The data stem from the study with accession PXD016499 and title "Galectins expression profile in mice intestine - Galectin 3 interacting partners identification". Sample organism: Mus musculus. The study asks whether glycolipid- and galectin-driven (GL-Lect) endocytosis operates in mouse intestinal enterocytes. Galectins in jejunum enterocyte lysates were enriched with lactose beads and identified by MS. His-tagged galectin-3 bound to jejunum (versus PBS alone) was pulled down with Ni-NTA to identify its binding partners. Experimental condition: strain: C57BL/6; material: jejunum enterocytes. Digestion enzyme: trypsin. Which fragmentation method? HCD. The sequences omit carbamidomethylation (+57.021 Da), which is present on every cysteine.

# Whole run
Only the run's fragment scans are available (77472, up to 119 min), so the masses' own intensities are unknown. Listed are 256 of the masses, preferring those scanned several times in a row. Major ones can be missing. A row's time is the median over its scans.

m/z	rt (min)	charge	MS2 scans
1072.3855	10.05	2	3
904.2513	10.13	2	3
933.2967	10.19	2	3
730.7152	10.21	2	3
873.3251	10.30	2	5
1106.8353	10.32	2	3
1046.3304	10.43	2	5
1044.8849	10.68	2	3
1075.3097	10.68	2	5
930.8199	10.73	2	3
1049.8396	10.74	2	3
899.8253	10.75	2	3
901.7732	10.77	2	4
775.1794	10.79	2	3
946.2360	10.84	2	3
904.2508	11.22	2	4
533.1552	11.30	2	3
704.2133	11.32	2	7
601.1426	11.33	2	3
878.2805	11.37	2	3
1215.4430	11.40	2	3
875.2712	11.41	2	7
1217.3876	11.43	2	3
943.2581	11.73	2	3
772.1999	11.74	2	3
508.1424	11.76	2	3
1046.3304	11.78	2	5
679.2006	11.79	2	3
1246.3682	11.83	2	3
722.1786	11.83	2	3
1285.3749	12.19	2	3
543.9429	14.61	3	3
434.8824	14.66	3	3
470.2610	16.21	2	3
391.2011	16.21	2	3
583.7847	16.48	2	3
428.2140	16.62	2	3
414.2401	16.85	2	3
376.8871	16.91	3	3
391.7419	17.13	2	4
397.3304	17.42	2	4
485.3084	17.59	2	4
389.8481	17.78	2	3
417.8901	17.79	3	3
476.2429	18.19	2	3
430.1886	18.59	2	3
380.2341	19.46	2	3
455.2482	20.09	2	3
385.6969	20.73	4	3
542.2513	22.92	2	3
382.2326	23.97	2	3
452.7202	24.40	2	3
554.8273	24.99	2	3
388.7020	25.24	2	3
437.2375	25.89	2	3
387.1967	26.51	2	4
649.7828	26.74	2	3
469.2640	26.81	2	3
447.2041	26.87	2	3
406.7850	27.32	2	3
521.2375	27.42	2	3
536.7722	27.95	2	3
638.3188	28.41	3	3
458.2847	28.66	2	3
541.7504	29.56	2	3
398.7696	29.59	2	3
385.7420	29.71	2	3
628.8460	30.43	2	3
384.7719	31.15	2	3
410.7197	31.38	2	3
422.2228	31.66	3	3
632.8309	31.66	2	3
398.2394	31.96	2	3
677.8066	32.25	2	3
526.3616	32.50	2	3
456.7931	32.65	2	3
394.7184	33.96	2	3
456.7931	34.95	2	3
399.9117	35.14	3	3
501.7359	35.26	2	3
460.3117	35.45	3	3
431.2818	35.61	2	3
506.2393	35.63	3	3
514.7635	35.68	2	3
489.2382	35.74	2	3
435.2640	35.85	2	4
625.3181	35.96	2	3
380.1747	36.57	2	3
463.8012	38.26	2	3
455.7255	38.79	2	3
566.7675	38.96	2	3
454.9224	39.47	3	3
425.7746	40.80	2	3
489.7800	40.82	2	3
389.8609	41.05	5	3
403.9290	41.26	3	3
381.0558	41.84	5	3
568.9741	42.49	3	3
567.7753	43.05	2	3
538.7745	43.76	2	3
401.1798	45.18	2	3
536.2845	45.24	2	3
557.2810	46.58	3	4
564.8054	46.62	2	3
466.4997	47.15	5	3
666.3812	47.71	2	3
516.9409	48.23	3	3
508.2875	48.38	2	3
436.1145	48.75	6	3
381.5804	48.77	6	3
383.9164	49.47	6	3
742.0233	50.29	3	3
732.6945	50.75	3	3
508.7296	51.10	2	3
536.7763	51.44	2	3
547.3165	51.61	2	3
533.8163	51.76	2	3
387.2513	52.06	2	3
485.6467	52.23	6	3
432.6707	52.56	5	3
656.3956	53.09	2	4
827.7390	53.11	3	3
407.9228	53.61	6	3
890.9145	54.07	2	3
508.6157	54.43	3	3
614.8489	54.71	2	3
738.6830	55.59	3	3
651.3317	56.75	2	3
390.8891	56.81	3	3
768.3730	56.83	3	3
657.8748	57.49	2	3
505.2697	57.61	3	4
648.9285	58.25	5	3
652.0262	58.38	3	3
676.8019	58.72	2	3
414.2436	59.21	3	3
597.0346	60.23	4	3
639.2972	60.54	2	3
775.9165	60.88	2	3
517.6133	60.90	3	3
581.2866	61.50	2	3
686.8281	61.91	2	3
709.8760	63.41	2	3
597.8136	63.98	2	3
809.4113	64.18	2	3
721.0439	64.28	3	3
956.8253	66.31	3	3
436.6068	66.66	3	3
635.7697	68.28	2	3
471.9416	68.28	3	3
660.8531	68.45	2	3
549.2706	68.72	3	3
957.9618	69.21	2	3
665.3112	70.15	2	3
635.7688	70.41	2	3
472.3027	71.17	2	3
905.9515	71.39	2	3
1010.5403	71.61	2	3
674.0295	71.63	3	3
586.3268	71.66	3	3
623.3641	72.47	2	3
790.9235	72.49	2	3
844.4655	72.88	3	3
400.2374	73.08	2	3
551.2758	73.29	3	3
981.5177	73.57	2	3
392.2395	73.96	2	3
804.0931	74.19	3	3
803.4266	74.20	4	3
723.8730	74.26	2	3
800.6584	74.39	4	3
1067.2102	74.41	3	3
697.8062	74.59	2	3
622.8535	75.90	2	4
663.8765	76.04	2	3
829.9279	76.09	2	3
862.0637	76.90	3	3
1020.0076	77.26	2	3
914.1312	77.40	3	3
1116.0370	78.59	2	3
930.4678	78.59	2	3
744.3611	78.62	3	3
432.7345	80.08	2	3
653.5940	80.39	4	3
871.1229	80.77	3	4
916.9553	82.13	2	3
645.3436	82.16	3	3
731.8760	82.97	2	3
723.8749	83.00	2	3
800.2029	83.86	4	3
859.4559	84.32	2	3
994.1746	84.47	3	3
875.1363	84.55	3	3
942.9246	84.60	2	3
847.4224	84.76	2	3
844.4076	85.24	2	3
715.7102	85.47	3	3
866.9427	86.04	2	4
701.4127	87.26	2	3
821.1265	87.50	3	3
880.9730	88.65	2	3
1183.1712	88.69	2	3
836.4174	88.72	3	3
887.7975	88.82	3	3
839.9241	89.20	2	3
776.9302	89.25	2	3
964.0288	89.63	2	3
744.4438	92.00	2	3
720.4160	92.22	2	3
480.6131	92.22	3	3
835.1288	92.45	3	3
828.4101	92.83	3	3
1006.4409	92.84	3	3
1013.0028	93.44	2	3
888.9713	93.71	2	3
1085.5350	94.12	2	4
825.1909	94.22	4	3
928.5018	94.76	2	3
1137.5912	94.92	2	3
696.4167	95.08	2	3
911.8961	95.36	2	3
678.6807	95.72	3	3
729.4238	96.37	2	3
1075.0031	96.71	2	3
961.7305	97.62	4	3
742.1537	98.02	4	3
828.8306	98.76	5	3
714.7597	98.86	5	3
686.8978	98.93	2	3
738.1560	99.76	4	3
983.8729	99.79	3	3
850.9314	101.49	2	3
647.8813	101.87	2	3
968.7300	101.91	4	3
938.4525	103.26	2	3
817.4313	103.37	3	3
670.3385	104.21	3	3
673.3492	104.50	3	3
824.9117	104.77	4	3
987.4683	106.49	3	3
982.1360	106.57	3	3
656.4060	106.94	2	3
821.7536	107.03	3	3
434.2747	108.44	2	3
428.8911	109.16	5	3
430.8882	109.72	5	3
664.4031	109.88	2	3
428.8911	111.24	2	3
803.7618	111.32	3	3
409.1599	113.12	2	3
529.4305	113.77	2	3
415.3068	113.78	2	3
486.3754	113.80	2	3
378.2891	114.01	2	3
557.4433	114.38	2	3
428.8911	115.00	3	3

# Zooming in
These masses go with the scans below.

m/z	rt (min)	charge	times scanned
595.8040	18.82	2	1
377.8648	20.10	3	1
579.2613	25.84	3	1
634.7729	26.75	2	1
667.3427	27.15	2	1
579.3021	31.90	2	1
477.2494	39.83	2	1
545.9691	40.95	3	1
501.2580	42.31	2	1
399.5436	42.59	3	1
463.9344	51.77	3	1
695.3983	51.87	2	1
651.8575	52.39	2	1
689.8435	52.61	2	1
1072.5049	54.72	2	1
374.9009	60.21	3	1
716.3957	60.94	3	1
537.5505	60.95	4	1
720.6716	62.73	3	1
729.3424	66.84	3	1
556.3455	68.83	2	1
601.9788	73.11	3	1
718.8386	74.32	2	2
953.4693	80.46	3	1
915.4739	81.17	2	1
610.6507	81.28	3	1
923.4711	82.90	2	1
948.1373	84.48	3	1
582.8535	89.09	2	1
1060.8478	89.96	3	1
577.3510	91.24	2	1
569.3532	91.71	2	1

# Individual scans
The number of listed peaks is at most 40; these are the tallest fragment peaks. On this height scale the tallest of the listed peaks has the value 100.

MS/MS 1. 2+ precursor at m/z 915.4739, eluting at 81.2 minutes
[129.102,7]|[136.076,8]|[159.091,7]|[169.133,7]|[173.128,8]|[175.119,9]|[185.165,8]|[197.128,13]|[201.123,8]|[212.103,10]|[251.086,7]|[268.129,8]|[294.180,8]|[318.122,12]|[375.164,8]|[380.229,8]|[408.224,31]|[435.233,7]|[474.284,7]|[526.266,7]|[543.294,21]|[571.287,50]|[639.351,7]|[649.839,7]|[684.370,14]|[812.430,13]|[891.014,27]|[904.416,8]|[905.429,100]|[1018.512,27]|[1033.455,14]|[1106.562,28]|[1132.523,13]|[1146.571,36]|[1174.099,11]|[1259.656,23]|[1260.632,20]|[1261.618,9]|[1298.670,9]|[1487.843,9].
ID: (+26)-LGPNYLQIPVNCPYR - probable, 90%
Labelled peaks: 136.076 = immonium Y, 169.133 = a2, 175.119 = y1, 197.128 = b2, 212.103 = internal PN, 294.180 = b3, 375.164 = internal PNY, 380.229 = a4, 408.224 = b4, 435.233 = y3, 543.294 = a5, 571.287 = b5, 684.370 = b6, 812.430 = b7, 905.429 = y7, 1018.512 = y8, 1146.571 = y9, 1259.656 = y10

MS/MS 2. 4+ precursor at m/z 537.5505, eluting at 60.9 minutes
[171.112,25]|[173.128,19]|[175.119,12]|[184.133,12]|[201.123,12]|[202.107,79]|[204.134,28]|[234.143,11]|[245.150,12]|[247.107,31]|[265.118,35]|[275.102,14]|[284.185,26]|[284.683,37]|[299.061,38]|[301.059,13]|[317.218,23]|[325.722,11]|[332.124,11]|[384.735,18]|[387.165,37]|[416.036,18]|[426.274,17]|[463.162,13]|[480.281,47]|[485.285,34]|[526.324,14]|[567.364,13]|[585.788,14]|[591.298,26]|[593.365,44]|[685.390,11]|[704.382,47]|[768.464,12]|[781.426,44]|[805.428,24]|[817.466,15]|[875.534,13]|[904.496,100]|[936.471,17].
ID: LKPQLLQGVYAMGFNRPSK - possible, 60%
Labelled peaks: 234.143 = y2, 585.788 = y10²⁺, 805.428 = y7, 936.471 = y8
Another precursor seems to contribute: EYGMIYLGK/2 at m/z 537.27, with 204.134 = y2, 317.218 = y3, 480.281 = y4, 593.365 = y5, 781.426 = y7

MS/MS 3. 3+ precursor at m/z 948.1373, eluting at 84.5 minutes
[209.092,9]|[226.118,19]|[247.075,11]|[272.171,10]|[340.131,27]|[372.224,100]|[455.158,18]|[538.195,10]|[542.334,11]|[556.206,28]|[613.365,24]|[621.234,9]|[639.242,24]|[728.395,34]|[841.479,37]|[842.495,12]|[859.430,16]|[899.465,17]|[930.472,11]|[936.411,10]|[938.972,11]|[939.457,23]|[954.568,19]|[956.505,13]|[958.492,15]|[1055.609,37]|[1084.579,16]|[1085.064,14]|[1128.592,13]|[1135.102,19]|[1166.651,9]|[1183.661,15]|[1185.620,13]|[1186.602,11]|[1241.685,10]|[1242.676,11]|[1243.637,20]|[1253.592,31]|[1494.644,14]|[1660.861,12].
ID: EPMDTTSAVIHSENFQTLLDAGLPQK - confident, 99%
Labelled peaks: 209.092 = b2-H2O, 226.118 = internal PQ, 247.075 = internal MD, 340.131 = b3-H2O, 372.224 = y3, 455.158 = b4-H2O, 542.334 = y5, 556.206 = b5-H2O, 613.365 = y6, 728.395 = y7, 841.479 = y8, 899.465 = y16²⁺, 936.411 = b17-NH3²⁺, 954.568 = y9, 1055.609 = y10, 1084.579 = y20²⁺, 1135.102 = y21²⁺, 1166.651 = y11-NH3, 1183.661 = y11, 1185.620 = y22²⁺, 1494.644 = b14-H2O, 1660.861 = y15

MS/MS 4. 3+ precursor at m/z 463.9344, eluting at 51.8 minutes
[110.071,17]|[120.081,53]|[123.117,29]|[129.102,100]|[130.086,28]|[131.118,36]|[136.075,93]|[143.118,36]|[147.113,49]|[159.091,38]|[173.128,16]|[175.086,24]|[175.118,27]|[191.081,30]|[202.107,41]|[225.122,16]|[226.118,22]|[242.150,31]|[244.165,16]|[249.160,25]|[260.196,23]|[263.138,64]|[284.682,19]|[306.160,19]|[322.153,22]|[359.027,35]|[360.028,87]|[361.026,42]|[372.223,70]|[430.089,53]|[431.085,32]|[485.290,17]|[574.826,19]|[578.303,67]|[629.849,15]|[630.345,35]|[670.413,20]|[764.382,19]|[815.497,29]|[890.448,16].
ID: LQFWTKTLPQK - probable, 90%
Labelled peaks: 120.081 = immonium F, 129.102 = y1-H2O, 130.086 = y1-NH3, 147.113 = y1, 159.091 = immonium W, 225.122 = b2-NH3, 242.150 = b2, 372.223 = y3, 574.826 = y9²⁺, 629.849 = y10-H2O²⁺, 630.345 = y10-NH3²⁺, 815.497 = y7

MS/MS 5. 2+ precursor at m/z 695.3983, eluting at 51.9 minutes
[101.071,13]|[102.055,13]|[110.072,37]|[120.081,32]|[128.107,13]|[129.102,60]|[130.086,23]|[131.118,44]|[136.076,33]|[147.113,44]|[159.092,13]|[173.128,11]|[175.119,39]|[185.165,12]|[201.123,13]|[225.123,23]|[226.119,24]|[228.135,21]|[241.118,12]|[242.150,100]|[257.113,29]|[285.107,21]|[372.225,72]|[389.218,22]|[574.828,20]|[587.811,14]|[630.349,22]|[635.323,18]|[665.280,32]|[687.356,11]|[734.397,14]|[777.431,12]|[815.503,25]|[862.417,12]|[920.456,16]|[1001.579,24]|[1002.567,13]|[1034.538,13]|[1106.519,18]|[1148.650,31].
The same neutral mass as scan 4, at another charge and at about the same time. Recurring here: scan 4's b2, y1, y3, y7 and y9²⁺.
ID: LQFWTKTLPQK - confident, 99%
Labelled peaks: 101.071 = immonium Q, 120.081 = immonium F, 129.102 = y1-H2O, 130.086 = y1-NH3, 147.113 = y1, 159.092 = immonium W, 225.123 = b2-NH3, 226.119 = internal PQ, 242.150 = b2, 372.225 = y3, 389.218 = b3, 574.828 = y9²⁺, 630.349 = y10-NH3²⁺, 815.503 = y7, 1001.579 = y8, 1148.650 = y9

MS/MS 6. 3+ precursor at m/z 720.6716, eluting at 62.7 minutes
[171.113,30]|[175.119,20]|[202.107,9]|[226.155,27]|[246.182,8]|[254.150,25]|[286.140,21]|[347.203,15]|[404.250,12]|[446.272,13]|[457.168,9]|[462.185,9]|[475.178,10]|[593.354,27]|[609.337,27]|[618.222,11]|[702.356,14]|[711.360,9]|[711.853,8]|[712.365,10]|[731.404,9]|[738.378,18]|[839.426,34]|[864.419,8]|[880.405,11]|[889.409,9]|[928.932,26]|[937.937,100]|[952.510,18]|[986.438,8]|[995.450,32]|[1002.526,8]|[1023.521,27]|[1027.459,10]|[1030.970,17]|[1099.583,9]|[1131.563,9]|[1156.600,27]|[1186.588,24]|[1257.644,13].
ID: VADPDHDH(ox)TGFLTEYVATR - unlikely, 35%; or VADPDH(ox)DHTGFLTEYVATR - unlikely, 35%
Labelled peaks for the first candidate: 171.113 = b2, 175.119 = y1, 286.140 = b3, 347.203 = y3, 446.272 = y4, 609.337 = y5, 618.222 = internal PDHDH(ox), 738.378 = y6, 839.426 = y7, 880.405 = y15-H2O²⁺, 889.409 = y15²⁺, 928.932 = y16-H2O²⁺, 937.937 = y16²⁺, 952.510 = y8, 986.438 = y17-H2O²⁺, 995.450 = y17²⁺, 1030.970 = y18²⁺, 1099.583 = y9, 1156.600 = y10, 1257.644 = y11

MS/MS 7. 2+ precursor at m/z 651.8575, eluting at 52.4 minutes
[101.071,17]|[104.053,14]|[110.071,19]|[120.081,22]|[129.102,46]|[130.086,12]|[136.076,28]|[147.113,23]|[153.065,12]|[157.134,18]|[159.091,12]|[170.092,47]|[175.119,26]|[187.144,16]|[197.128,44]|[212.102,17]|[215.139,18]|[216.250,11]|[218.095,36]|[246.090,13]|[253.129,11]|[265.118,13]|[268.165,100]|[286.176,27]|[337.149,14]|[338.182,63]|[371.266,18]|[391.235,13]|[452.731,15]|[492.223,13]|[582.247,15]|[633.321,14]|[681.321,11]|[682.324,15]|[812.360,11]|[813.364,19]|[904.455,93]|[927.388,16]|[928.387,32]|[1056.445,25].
ID: LTAIPTTIANCK - probable, 90%
Labelled peaks: 129.102 = y1-H2O, 130.086 = y1-NH3, 147.113 = y1, 187.144 = a2, 197.128 = b2-H2O, 215.139 = b2, 268.165 = b3-H2O, 286.176 = b3, 452.731 = y8²⁺, 492.223 = y4, 904.455 = y8
Another precursor seems to contribute: NMQDMVEDYR/2 at m/z 650.77, with 175.119 = y1, 246.090 = b2, 338.182 = y2, 582.247 = y4, 681.321 = y5, 812.360 = y6, 927.388 = y7

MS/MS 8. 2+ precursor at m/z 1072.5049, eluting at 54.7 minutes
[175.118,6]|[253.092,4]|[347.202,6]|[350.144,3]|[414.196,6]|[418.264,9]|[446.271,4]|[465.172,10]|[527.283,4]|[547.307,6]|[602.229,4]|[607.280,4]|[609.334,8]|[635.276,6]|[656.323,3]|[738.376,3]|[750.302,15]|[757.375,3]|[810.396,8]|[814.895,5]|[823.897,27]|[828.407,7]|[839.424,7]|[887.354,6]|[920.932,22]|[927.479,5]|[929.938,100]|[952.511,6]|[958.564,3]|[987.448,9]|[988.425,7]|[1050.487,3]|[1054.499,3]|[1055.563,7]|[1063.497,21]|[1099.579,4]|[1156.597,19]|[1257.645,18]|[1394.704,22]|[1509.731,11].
ID: VADPDHDHTGFLTEYVATR - confident, 99%
Labelled peaks: 175.118 = y1, 253.092 = internal DH, 347.202 = y3, 350.144 = internal PDH, 446.271 = y4, 465.172 = internal DPDH, 602.229 = internal PDHDH, 607.280 = a6, 609.334 = y5, 635.276 = b6, 738.376 = y6, 750.302 = b7, 814.895 = y14-H2O²⁺, 823.897 = y14²⁺, 839.424 = y7, 887.354 = b8, 920.932 = y16-H2O²⁺, 929.938 = y16²⁺, 952.511 = y8, 987.448 = y17²⁺, 1063.497 = p-H2O²⁺, 1099.579 = y9, 1156.597 = y10, 1257.645 = y11, 1394.704 = y12, 1509.731 = y13

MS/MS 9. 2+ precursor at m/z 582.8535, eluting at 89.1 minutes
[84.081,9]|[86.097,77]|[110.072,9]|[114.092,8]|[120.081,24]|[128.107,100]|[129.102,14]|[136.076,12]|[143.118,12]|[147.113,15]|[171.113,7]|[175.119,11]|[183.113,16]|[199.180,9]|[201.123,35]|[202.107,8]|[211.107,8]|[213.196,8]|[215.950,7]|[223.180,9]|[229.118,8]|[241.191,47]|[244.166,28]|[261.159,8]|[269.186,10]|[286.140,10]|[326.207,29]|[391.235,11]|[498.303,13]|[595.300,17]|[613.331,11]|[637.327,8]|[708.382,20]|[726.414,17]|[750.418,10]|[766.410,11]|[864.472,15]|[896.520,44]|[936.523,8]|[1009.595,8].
ID: (ac)-ILGLLDTHLK - probable, 85%
Labelled peaks: 84.081 = immonium K-NH3, 86.097 = immonium L/I, 110.072 = immonium H, 128.107 = a1, 129.102 = y1-H2O, 143.118 = internal LG-CO, 147.113 = y1, 171.113 = internal LG, 201.123 = internal LD-CO, 229.118 = internal LD, 241.191 = a2, 269.186 = b2, 326.207 = b3, 498.303 = y4, 613.331 = y5, 726.414 = y6, 896.520 = y8, 1009.595 = y9

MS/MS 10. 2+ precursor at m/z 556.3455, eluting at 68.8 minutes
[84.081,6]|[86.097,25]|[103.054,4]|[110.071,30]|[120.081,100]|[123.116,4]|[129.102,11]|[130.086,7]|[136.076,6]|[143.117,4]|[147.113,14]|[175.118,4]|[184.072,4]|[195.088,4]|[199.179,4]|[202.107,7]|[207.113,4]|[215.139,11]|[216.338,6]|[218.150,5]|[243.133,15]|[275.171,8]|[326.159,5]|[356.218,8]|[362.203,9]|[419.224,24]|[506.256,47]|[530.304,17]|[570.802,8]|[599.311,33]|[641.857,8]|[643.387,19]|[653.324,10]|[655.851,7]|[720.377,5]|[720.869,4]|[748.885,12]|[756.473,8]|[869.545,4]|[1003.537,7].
ID: ELLIIGGVAAR - confident, 99%
Labelled peaks: 86.097 = immonium L/I, 175.118 = y1, 215.139 = a2, 243.133 = b2, 356.218 = b3, 530.304 = y6, 643.387 = y7, 756.473 = y8, 869.545 = y9
Another precursor seems to contribute: WRYPSLSLHGIEGAFSGSGAK/4 at m/z 555.79, with 147.113 = y1, 218.150 = y2, 275.171 = y3, 362.203 = y4, 419.224 = y5, 506.256 = y6, 653.324 = y7, 1003.537 = b8

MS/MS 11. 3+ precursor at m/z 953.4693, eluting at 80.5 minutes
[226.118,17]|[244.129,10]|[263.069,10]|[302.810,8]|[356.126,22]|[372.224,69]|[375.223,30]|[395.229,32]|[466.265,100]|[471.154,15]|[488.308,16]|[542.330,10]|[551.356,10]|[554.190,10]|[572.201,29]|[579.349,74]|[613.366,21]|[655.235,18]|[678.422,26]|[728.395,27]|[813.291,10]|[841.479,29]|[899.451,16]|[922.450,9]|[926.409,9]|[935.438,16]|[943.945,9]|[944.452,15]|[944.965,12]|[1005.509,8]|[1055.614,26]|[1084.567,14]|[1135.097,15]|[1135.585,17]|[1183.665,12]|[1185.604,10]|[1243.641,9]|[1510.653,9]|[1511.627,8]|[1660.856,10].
Against scan 3, the neutral mass is about 16.00 Da heavier. Shared peaks include that scan's y8, y10, y11, y15, y16²⁺, y20²⁺, y21²⁺ and y22²⁺.
ID: EPM(ox)DTTSAVIHSENFQTLLDAGLPQK - likely, 80%; or EP(ox)MDTTSAVIHSENFQTLLDAGLPQK - unlikely, 5%
Labelled peaks for the first candidate: 226.118 = internal PQ, 263.069 = internal M(ox)D, 356.126 = b3-H2O, 372.224 = y3, 471.154 = b4-H2O, 542.330 = y5, 572.201 = b5-H2O, 613.366 = y6, 728.395 = y7, 841.479 = y8, 899.451 = y16²⁺, 1055.614 = y10, 1084.567 = y20²⁺, 1135.097 = y21²⁺, 1183.665 = y11, 1185.604 = y22²⁺, 1510.653 = b14-H2O, 1511.627 = b14-NH3, 1660.856 = y15

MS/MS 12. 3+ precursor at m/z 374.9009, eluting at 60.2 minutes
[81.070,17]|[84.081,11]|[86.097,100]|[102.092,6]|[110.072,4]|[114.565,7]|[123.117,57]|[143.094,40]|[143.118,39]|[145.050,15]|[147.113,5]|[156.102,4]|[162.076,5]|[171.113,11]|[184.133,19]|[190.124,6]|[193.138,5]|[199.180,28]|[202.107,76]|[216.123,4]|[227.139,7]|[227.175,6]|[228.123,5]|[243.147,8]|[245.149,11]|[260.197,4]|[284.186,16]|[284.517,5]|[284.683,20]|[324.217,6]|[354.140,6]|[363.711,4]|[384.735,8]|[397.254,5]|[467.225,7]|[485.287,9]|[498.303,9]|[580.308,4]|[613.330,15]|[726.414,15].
Compared with scan 9, this peptide measures about 42.01 Da lighter. Recurring here: that scan's y1, y4, y5 and y6. Shifted by that mass: scan 9's b2 to 227.175.
ID: ILGLLDTHLK - confident, 99%
Labelled peaks: 84.081 = immonium K-NH3, 86.097 = immonium L/I, 110.072 = immonium H, 147.113 = y1, 199.180 = a2, 227.175 = b2, 260.197 = y2, 354.140 = internal DTH, 363.711 = y6²⁺, 397.254 = y3, 467.225 = internal LDTH, 498.303 = y4, 613.330 = y5, 726.414 = y6

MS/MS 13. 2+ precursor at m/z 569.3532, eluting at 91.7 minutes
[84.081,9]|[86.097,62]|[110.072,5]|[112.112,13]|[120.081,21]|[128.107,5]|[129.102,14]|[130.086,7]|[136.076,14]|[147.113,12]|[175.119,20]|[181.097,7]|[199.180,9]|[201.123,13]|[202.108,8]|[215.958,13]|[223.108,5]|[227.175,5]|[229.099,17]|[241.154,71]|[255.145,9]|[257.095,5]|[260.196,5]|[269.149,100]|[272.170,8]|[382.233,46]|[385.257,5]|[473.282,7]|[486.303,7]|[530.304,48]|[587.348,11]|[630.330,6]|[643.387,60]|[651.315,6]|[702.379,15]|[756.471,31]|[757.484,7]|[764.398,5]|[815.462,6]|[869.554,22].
Relative to scan 10, this peptide measures about 26.02 Da heavier. Recurring here: that scan's y1, y6, y7, y8 and y9. Shifted by that mass: that scan's b2 to 269.149, b3 to 382.233.
ID: (+26)-ELLIIGGVAAR - probable, 90%
Labelled peaks: 86.097 = immonium L/I, 175.119 = y1, 199.180 = internal LL-CO, 227.175 = internal LL, 241.154 = a2, 269.149 = b2, 382.233 = b3, 473.282 = y5, 530.304 = y6, 643.387 = y7, 756.471 = y8, 869.554 = y9

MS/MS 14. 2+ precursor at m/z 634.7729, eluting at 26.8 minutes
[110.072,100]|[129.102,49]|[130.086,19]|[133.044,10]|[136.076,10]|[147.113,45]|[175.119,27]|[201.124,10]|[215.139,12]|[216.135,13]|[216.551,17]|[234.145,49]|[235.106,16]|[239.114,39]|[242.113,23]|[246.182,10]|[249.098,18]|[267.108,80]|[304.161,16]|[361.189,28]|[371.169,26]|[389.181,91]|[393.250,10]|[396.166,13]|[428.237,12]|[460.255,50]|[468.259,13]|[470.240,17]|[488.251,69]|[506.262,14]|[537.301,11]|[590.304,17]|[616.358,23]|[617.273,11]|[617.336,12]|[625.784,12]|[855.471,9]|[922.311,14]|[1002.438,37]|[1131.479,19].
ID: HEFCTSCISK - confident, 99%
Labelled peaks: 110.072 = immonium H, 129.102 = y1-H2O, 130.086 = y1-NH3, 133.044 = immonium C(cam), 147.113 = y1, 201.124 = internal IS, 216.135 = y2-H2O, 234.145 = y2, 239.114 = a2, 249.098 = b2-H2O, 267.108 = b2, 396.166 = b3-H2O, 922.311 = b7, 1002.438 = y8, 1131.479 = y9

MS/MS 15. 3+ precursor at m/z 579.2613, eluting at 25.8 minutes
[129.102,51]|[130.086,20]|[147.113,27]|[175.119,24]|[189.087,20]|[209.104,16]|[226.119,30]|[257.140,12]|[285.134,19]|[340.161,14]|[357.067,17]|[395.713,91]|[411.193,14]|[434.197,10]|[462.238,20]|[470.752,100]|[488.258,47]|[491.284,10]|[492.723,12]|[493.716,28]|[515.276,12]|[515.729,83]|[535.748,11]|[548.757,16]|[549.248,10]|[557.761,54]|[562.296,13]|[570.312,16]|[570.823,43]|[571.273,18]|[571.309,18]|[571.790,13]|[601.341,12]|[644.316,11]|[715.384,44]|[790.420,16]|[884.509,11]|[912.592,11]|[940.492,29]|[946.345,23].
ID: HFESQSDDPRFNEK - possible, 60%
Labelled peaks: 129.102 = y1-H2O, 130.086 = y1-NH3, 147.113 = y1, 257.140 = a2, 285.134 = b2, 395.713 = y6²⁺, 790.420 = y6, 946.345 = b8
Another precursor seems to contribute: SEPQNLGGAAGR/2 at m/z 578.79, with 175.119 = y1, 488.258 = y6, 601.341 = y7, 715.384 = y8, 940.492 = y10

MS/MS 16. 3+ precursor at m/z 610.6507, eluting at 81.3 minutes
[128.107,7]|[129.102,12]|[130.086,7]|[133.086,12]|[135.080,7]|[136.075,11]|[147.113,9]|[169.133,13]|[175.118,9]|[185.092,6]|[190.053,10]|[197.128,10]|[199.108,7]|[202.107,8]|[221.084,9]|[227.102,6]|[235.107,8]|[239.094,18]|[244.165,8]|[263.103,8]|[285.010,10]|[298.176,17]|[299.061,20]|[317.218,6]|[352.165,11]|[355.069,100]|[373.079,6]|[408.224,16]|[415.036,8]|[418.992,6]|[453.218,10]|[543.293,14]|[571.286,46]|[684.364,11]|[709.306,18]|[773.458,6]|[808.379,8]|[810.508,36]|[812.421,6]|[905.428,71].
Same neutral mass as scan 1, at another charge and at about the same time. Recurring here: that scan's b2, b4, b5, b6, b7, y1 and y7.
ID: (+26)-LGPNYLQIPVNCPYR - probable, 90%
Labelled peaks: 136.075 = immonium Y, 169.133 = a2, 175.118 = y1, 197.128 = b2, 408.224 = b4, 453.218 = y7²⁺, 543.293 = a5, 571.286 = b5, 684.364 = b6, 709.306 = y5, 808.379 = y6, 812.421 = b7, 905.428 = y7

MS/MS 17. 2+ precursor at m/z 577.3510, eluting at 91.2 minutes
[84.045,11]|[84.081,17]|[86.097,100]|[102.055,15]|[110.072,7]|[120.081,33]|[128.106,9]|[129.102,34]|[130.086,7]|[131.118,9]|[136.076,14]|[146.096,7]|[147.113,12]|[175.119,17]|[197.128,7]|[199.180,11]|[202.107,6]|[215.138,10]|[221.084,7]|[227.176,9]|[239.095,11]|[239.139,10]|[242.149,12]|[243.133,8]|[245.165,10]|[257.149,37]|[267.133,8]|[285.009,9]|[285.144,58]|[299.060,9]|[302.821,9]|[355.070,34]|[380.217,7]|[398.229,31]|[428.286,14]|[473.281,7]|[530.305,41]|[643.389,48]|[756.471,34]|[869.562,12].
Against scan 10, the neutral mass is about 42.01 Da heavier. Recurring here: scan 10's y1, y6, y7, y8 and y9. Moved by the same mass: that scan's b2 to 285.144, b3 to 398.229.
ID: (ac)-ELLIIGGVAAR - likely, 70%
Labelled peaks: 84.045 = immonium E-H2O, 86.097 = immonium L/I, 102.055 = immonium E, 175.119 = y1, 199.180 = internal LL-CO, 227.176 = internal LL, 242.149 = internal VAA, 257.149 = a2, 267.133 = b2-H2O, 285.144 = b2, 380.217 = b3-H2O, 398.229 = b3, 473.281 = y5, 530.305 = y6, 643.389 = y7, 756.471 = y8, 869.562 = y9

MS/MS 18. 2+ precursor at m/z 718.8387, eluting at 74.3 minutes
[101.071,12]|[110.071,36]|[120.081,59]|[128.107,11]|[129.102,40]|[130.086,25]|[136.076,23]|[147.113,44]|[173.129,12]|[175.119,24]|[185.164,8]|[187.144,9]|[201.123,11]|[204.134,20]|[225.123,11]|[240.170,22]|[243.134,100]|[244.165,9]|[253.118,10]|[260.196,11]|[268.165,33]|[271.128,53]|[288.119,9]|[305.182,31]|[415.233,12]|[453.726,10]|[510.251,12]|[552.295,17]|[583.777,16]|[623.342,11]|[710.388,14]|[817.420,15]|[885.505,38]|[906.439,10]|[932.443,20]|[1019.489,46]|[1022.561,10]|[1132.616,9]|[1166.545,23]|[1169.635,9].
ID: (ac)-DLFSDGHSEFLK - likely, 75%
Labelled peaks: 110.071 = immonium H, 120.081 = immonium F, 129.102 = y1-H2O, 130.086 = y1-NH3, 147.113 = y1, 243.134 = a2, 253.118 = b2-H2O, 260.196 = y2, 271.128 = b2, 583.777 = y10²⁺, 623.342 = y5, 817.420 = y7, 932.443 = y8, 1166.545 = y10

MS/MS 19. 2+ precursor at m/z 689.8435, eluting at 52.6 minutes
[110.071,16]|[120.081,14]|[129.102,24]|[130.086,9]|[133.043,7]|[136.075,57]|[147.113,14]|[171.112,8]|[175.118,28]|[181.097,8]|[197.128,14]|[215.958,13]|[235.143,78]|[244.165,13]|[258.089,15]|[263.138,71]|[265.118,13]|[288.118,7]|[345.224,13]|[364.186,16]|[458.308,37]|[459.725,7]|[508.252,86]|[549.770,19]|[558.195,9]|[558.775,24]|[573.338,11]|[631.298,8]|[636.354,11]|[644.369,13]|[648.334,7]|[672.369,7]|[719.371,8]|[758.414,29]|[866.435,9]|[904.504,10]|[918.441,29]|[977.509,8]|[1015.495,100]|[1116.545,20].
ID: VYTPCNADIGLR - confident, 99%
Labelled peaks: 133.043 = immonium C(cam), 136.075 = immonium Y, 171.112 = internal IG, 175.118 = y1, 235.143 = a2, 258.089 = internal PC, 263.138 = b2, 265.118 = internal YT, 345.224 = y3, 364.186 = b3, 458.308 = y4, 459.725 = y8²⁺, 508.252 = y9²⁺, 549.770 = y10-H2O²⁺, 558.195 = internal PCNAD, 558.775 = y10²⁺, 573.338 = y5, 631.298 = y11-H2O²⁺, 644.369 = y6, 758.414 = y7, 918.441 = y8, 1015.495 = y9, 1116.545 = y10

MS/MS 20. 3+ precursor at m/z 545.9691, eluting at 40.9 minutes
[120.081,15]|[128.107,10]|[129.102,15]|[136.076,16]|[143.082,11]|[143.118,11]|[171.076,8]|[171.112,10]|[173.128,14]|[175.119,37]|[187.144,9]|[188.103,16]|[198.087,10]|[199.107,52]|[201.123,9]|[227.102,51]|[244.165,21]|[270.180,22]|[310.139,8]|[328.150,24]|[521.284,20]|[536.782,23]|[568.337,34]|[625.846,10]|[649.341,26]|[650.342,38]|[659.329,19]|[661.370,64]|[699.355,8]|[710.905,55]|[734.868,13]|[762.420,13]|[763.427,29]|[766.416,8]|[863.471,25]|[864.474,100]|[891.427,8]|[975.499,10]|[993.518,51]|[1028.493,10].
ID: NTVADDRVQLHVLR - probable, 90%
Labelled peaks: 175.119 = y1, 188.103 = a2, 198.087 = b2-H2O, 568.337 = y9²⁺, 625.846 = y10²⁺, 661.370 = y11²⁺, 710.905 = y12²⁺

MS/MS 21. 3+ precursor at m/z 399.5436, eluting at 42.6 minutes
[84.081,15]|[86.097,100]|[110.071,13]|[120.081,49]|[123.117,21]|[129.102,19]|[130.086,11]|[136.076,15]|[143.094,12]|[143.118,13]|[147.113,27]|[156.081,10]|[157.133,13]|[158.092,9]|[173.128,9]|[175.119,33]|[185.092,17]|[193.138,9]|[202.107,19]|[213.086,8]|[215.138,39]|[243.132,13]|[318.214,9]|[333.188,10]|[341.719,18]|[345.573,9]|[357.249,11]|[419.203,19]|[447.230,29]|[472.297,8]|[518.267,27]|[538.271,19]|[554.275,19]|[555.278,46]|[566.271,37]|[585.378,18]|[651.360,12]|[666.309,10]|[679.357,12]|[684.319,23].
ID: RDFFLANASR - confident, 99%
Labelled peaks: 86.097 = immonium L/I, 120.081 = immonium F, 158.092 = y1-NH3, 175.119 = y1, 333.188 = y3, 419.203 = b3, 447.230 = y4, 518.267 = y5, 566.271 = b4, 651.360 = a5, 679.357 = b5

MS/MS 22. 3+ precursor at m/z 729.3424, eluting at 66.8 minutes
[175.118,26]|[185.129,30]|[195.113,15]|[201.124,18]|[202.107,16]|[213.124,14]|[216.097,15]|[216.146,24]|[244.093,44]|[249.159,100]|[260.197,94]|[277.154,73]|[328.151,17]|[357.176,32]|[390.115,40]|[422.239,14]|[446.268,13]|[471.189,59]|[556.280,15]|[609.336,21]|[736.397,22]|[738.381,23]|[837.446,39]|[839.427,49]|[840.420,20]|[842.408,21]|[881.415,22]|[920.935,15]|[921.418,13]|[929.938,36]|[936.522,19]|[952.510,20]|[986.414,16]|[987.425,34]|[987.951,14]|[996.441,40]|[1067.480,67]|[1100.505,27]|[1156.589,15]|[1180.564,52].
Against scan 8, this peptide measures about 42.01 Da heavier. Recurring here: that scan's y1, y4, y5, y6, y7, y8, y10 and y16²⁺.
ID: (ac)-VADPDHDHTGFLTEYVATR - probable, 85%
Labelled peaks: 175.118 = y1, 185.129 = a2, 195.113 = b2-H2O, 213.124 = b2, 328.151 = b3, 446.268 = y4, 609.336 = y5, 738.381 = y6, 839.427 = y7, 881.415 = y15²⁺, 920.935 = y16-H2O²⁺, 921.418 = y16-NH3²⁺, 929.938 = y16²⁺, 952.510 = y8, 1156.589 = y10

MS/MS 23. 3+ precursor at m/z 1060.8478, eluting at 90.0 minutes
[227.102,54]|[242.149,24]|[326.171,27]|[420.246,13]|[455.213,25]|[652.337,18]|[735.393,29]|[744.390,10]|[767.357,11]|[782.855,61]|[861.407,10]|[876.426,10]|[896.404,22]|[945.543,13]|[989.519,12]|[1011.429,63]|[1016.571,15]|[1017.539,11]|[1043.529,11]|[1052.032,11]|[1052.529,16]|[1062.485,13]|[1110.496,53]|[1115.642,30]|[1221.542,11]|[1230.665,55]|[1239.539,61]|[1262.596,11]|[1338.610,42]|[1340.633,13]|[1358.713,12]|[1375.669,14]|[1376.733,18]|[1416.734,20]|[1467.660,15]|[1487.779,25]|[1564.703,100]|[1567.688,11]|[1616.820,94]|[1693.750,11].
ID: IQLWGHPIAVDWAEPEVEVDEDTMSSVK - confident, 99%
Labelled peaks: 227.102 = internal EP, 242.149 = b2, 326.171 = internal PEV, 420.246 = y4, 455.213 = internal EPEV, 652.337 = y6, 735.393 = b6, 744.390 = b13²⁺, 767.357 = y7, 782.855 = y14²⁺, 896.404 = y8, 945.543 = b8, 1011.429 = y9, 1016.571 = b9, 1110.496 = y10, 1115.642 = b10, 1221.542 = y11-H2O, 1230.665 = b11, 1239.539 = y11, 1338.610 = y12, 1416.734 = b12, 1467.660 = y13, 1487.779 = b13, 1564.703 = y14, 1616.820 = b14, 1693.750 = y15

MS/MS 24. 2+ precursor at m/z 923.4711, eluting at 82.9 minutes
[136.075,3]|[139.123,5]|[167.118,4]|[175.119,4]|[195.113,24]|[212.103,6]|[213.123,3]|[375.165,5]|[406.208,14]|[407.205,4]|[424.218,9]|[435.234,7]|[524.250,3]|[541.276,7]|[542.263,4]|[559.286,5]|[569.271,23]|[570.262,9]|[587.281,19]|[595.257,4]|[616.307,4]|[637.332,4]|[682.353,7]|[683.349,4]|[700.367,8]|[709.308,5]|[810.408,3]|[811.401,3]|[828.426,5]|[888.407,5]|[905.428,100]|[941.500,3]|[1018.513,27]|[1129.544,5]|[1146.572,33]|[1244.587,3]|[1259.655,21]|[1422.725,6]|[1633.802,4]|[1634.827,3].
ID: unidentified

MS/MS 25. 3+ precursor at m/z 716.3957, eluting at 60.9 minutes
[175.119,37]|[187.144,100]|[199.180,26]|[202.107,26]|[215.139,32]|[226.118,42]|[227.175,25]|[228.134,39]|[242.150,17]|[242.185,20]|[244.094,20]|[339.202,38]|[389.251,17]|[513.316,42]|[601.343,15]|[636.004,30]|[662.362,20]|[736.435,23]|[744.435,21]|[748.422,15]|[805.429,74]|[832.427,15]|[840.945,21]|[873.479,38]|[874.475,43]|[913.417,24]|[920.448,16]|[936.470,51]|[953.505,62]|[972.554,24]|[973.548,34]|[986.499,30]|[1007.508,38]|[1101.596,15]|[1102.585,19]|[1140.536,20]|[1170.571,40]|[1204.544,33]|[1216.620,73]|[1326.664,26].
ID: LKPQLLQGVYAMGFNRPSK - confident, 99%
Labelled peaks: 242.185 = b2, 339.202 = internal PQL, 601.343 = y5, 636.004 = y17³⁺, 805.429 = y7, 832.427 = y15-NH3²⁺, 840.945 = y15²⁺, 936.470 = y8, 953.505 = y17²⁺, 1007.508 = y9, 1170.571 = y10, 1326.664 = y12

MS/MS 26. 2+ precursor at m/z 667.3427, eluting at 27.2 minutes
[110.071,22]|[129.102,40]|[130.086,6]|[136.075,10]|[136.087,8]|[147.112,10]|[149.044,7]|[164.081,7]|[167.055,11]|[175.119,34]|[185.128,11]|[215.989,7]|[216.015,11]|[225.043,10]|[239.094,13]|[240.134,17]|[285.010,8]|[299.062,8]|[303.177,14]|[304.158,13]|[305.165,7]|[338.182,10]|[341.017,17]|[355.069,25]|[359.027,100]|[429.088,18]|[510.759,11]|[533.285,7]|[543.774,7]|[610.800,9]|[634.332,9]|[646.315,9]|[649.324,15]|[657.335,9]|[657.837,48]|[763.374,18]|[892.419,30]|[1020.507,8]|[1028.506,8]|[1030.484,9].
ID: LAEKEETGVAMR - confident, 99%
Labelled peaks: 175.119 = y1, 185.128 = b2, 510.759 = y9²⁺, 533.285 = y5, 610.800 = y11²⁺, 634.332 = y6, 763.374 = y7, 892.419 = y8, 1020.507 = y9

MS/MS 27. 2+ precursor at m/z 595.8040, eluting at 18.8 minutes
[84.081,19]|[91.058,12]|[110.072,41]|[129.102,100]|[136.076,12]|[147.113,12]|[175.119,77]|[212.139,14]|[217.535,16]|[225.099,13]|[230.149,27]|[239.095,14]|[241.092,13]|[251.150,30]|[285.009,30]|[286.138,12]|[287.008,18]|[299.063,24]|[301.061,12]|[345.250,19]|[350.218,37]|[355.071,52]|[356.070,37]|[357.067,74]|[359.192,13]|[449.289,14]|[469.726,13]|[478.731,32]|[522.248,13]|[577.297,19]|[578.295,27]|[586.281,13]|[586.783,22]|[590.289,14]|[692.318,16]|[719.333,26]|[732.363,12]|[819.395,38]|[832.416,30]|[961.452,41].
ID: TKELETAQDR - confident, 99%
Labelled peaks: 84.081 = immonium K-NH3, 175.119 = y1, 212.139 = b2-H2O, 230.149 = b2, 359.192 = b3, 590.289 = y5, 719.333 = y6, 832.416 = y7, 961.452 = y8

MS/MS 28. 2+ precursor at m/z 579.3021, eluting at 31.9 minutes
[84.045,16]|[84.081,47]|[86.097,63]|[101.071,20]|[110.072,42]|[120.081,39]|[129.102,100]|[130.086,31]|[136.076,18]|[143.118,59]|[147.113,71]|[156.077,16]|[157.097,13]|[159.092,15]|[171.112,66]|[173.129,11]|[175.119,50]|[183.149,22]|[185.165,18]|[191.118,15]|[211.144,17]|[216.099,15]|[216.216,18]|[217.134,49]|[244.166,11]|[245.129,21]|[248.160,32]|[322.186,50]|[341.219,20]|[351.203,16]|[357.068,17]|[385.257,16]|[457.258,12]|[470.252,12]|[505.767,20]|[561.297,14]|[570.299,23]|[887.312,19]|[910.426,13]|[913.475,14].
ID: none found

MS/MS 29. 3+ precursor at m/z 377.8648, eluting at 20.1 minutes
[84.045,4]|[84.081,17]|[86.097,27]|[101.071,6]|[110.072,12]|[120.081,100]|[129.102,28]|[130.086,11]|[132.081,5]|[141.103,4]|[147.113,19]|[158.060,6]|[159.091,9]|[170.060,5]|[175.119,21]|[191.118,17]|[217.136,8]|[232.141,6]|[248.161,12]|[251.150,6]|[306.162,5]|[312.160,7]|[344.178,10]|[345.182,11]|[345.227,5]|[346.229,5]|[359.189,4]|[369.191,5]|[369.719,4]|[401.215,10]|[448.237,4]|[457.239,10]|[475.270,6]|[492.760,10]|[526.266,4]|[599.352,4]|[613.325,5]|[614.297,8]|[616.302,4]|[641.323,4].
ID: FAGDKDHLTK - confident, 99%
Labelled peaks: 84.081 = immonium K-NH3, 86.097 = immonium L/I, 110.072 = immonium H, 120.081 = immonium F, 129.102 = y1-H2O, 130.086 = y1-NH3, 147.113 = y1, 191.118 = a2, 248.161 = y2, 251.150 = internal HL, 448.237 = y8-H2O²⁺, 457.239 = y8²⁺, 492.760 = y9²⁺, 613.325 = y5

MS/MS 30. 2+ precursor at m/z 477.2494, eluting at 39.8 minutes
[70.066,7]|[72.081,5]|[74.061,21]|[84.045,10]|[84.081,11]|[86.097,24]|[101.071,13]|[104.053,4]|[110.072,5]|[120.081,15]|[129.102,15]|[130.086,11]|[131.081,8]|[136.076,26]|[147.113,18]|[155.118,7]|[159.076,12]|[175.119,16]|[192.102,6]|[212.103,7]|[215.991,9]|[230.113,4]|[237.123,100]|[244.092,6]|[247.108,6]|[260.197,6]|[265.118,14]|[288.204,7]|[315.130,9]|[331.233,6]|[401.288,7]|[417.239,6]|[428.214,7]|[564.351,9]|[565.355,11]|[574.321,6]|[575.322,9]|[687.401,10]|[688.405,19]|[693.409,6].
ID: not identified

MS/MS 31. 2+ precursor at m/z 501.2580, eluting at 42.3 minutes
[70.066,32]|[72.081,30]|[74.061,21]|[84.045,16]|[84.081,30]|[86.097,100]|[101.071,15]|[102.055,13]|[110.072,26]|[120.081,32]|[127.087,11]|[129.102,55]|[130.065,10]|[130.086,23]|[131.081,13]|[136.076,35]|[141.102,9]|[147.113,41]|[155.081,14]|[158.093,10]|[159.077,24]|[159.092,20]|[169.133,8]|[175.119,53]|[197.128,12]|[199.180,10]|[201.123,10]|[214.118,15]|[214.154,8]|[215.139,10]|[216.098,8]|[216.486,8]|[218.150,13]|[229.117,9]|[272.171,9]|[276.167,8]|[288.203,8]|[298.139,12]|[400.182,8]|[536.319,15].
ID: TGGSYFITR - confident, 99%
Labelled peaks: 74.061 = a1, 86.097 = immonium L/I, 120.081 = immonium F, 131.081 = a2, 136.076 = immonium Y, 158.093 = y1-NH3, 159.077 = b2, 175.119 = y1, 216.098 = b3, 276.167 = y2, 536.319 = y4

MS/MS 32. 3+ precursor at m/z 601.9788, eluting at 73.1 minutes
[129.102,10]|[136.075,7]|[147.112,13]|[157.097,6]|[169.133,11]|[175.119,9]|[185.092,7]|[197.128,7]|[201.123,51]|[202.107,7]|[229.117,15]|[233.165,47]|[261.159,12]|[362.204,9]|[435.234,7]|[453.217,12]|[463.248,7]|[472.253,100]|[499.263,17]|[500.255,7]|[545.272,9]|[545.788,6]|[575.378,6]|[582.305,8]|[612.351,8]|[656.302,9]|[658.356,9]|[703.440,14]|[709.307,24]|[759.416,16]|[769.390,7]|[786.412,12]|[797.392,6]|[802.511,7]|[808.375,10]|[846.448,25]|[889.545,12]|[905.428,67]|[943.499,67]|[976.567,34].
Relative to scan 16, this peptide measures about 26.02 Da lighter. Recurring here: scan 16's y1, y5, y6, y7 and y7²⁺. Shifted by that mass: that scan's b5 to 545.272, b6 to 658.356, b7 to 786.412.
ID: LGPNYLQIPVNCPYR - confident, 99%
Labelled peaks: 136.075 = immonium Y, 175.119 = y1, 435.234 = y3, 453.217 = y7²⁺, 545.272 = b5, 658.356 = b6, 709.307 = y5, 769.390 = b7-NH3, 786.412 = b7, 808.375 = y6, 905.428 = y7

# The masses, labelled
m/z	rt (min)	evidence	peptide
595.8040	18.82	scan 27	TKELETAQDR
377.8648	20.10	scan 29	FAGDKDHLTK
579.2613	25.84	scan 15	HFESQSDDPRFNEK (uncertain)
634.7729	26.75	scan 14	HEFCTSCISK
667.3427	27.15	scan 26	LAEKEETGVAMR
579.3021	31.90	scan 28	not assigned
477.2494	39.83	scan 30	not assigned
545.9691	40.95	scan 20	NTVADDRVQLHVLR
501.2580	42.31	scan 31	TGGSYFITR
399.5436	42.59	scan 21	RDFFLANASR
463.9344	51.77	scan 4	LQFWTKTLPQK
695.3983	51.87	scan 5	LQFWTKTLPQK
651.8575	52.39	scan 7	LTAIPTTIANCK
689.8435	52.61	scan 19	VYTPCNADIGLR
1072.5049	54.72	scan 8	VADPDHDHTGFLTEYVATR
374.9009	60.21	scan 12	ILGLLDTHLK
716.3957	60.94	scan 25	LKPQLLQGVYAMGFNRPSK
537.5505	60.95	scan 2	LKPQLLQGVYAMGFNRPSK (uncertain)
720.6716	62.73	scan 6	VADPDHDH(ox)TGFLTEYVATR (only a guess)
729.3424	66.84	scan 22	(ac)-VADPDHDHTGFLTEYVATR
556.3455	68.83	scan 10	ELLIIGGVAAR
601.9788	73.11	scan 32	LGPNYLQIPVNCPYR
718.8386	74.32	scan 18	(ac)-DLFSDGHSEFLK (uncertain)
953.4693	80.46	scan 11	EPM(ox)DTTSAVIHSENFQTLLDAGLPQK (site uncertain)
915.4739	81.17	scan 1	(+26)-LGPNYLQIPVNCPYR
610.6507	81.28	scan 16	(+26)-LGPNYLQIPVNCPYR
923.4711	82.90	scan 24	not assigned
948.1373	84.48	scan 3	EPMDTTSAVIHSENFQTLLDAGLPQK
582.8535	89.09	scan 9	(ac)-ILGLLDTHLK
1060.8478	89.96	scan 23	IQLWGHPIAVDWAEPEVEVDEDTMSSVK
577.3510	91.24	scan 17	(ac)-ELLIIGGVAAR (uncertain)
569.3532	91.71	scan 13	(+26)-ELLIIGGVAAR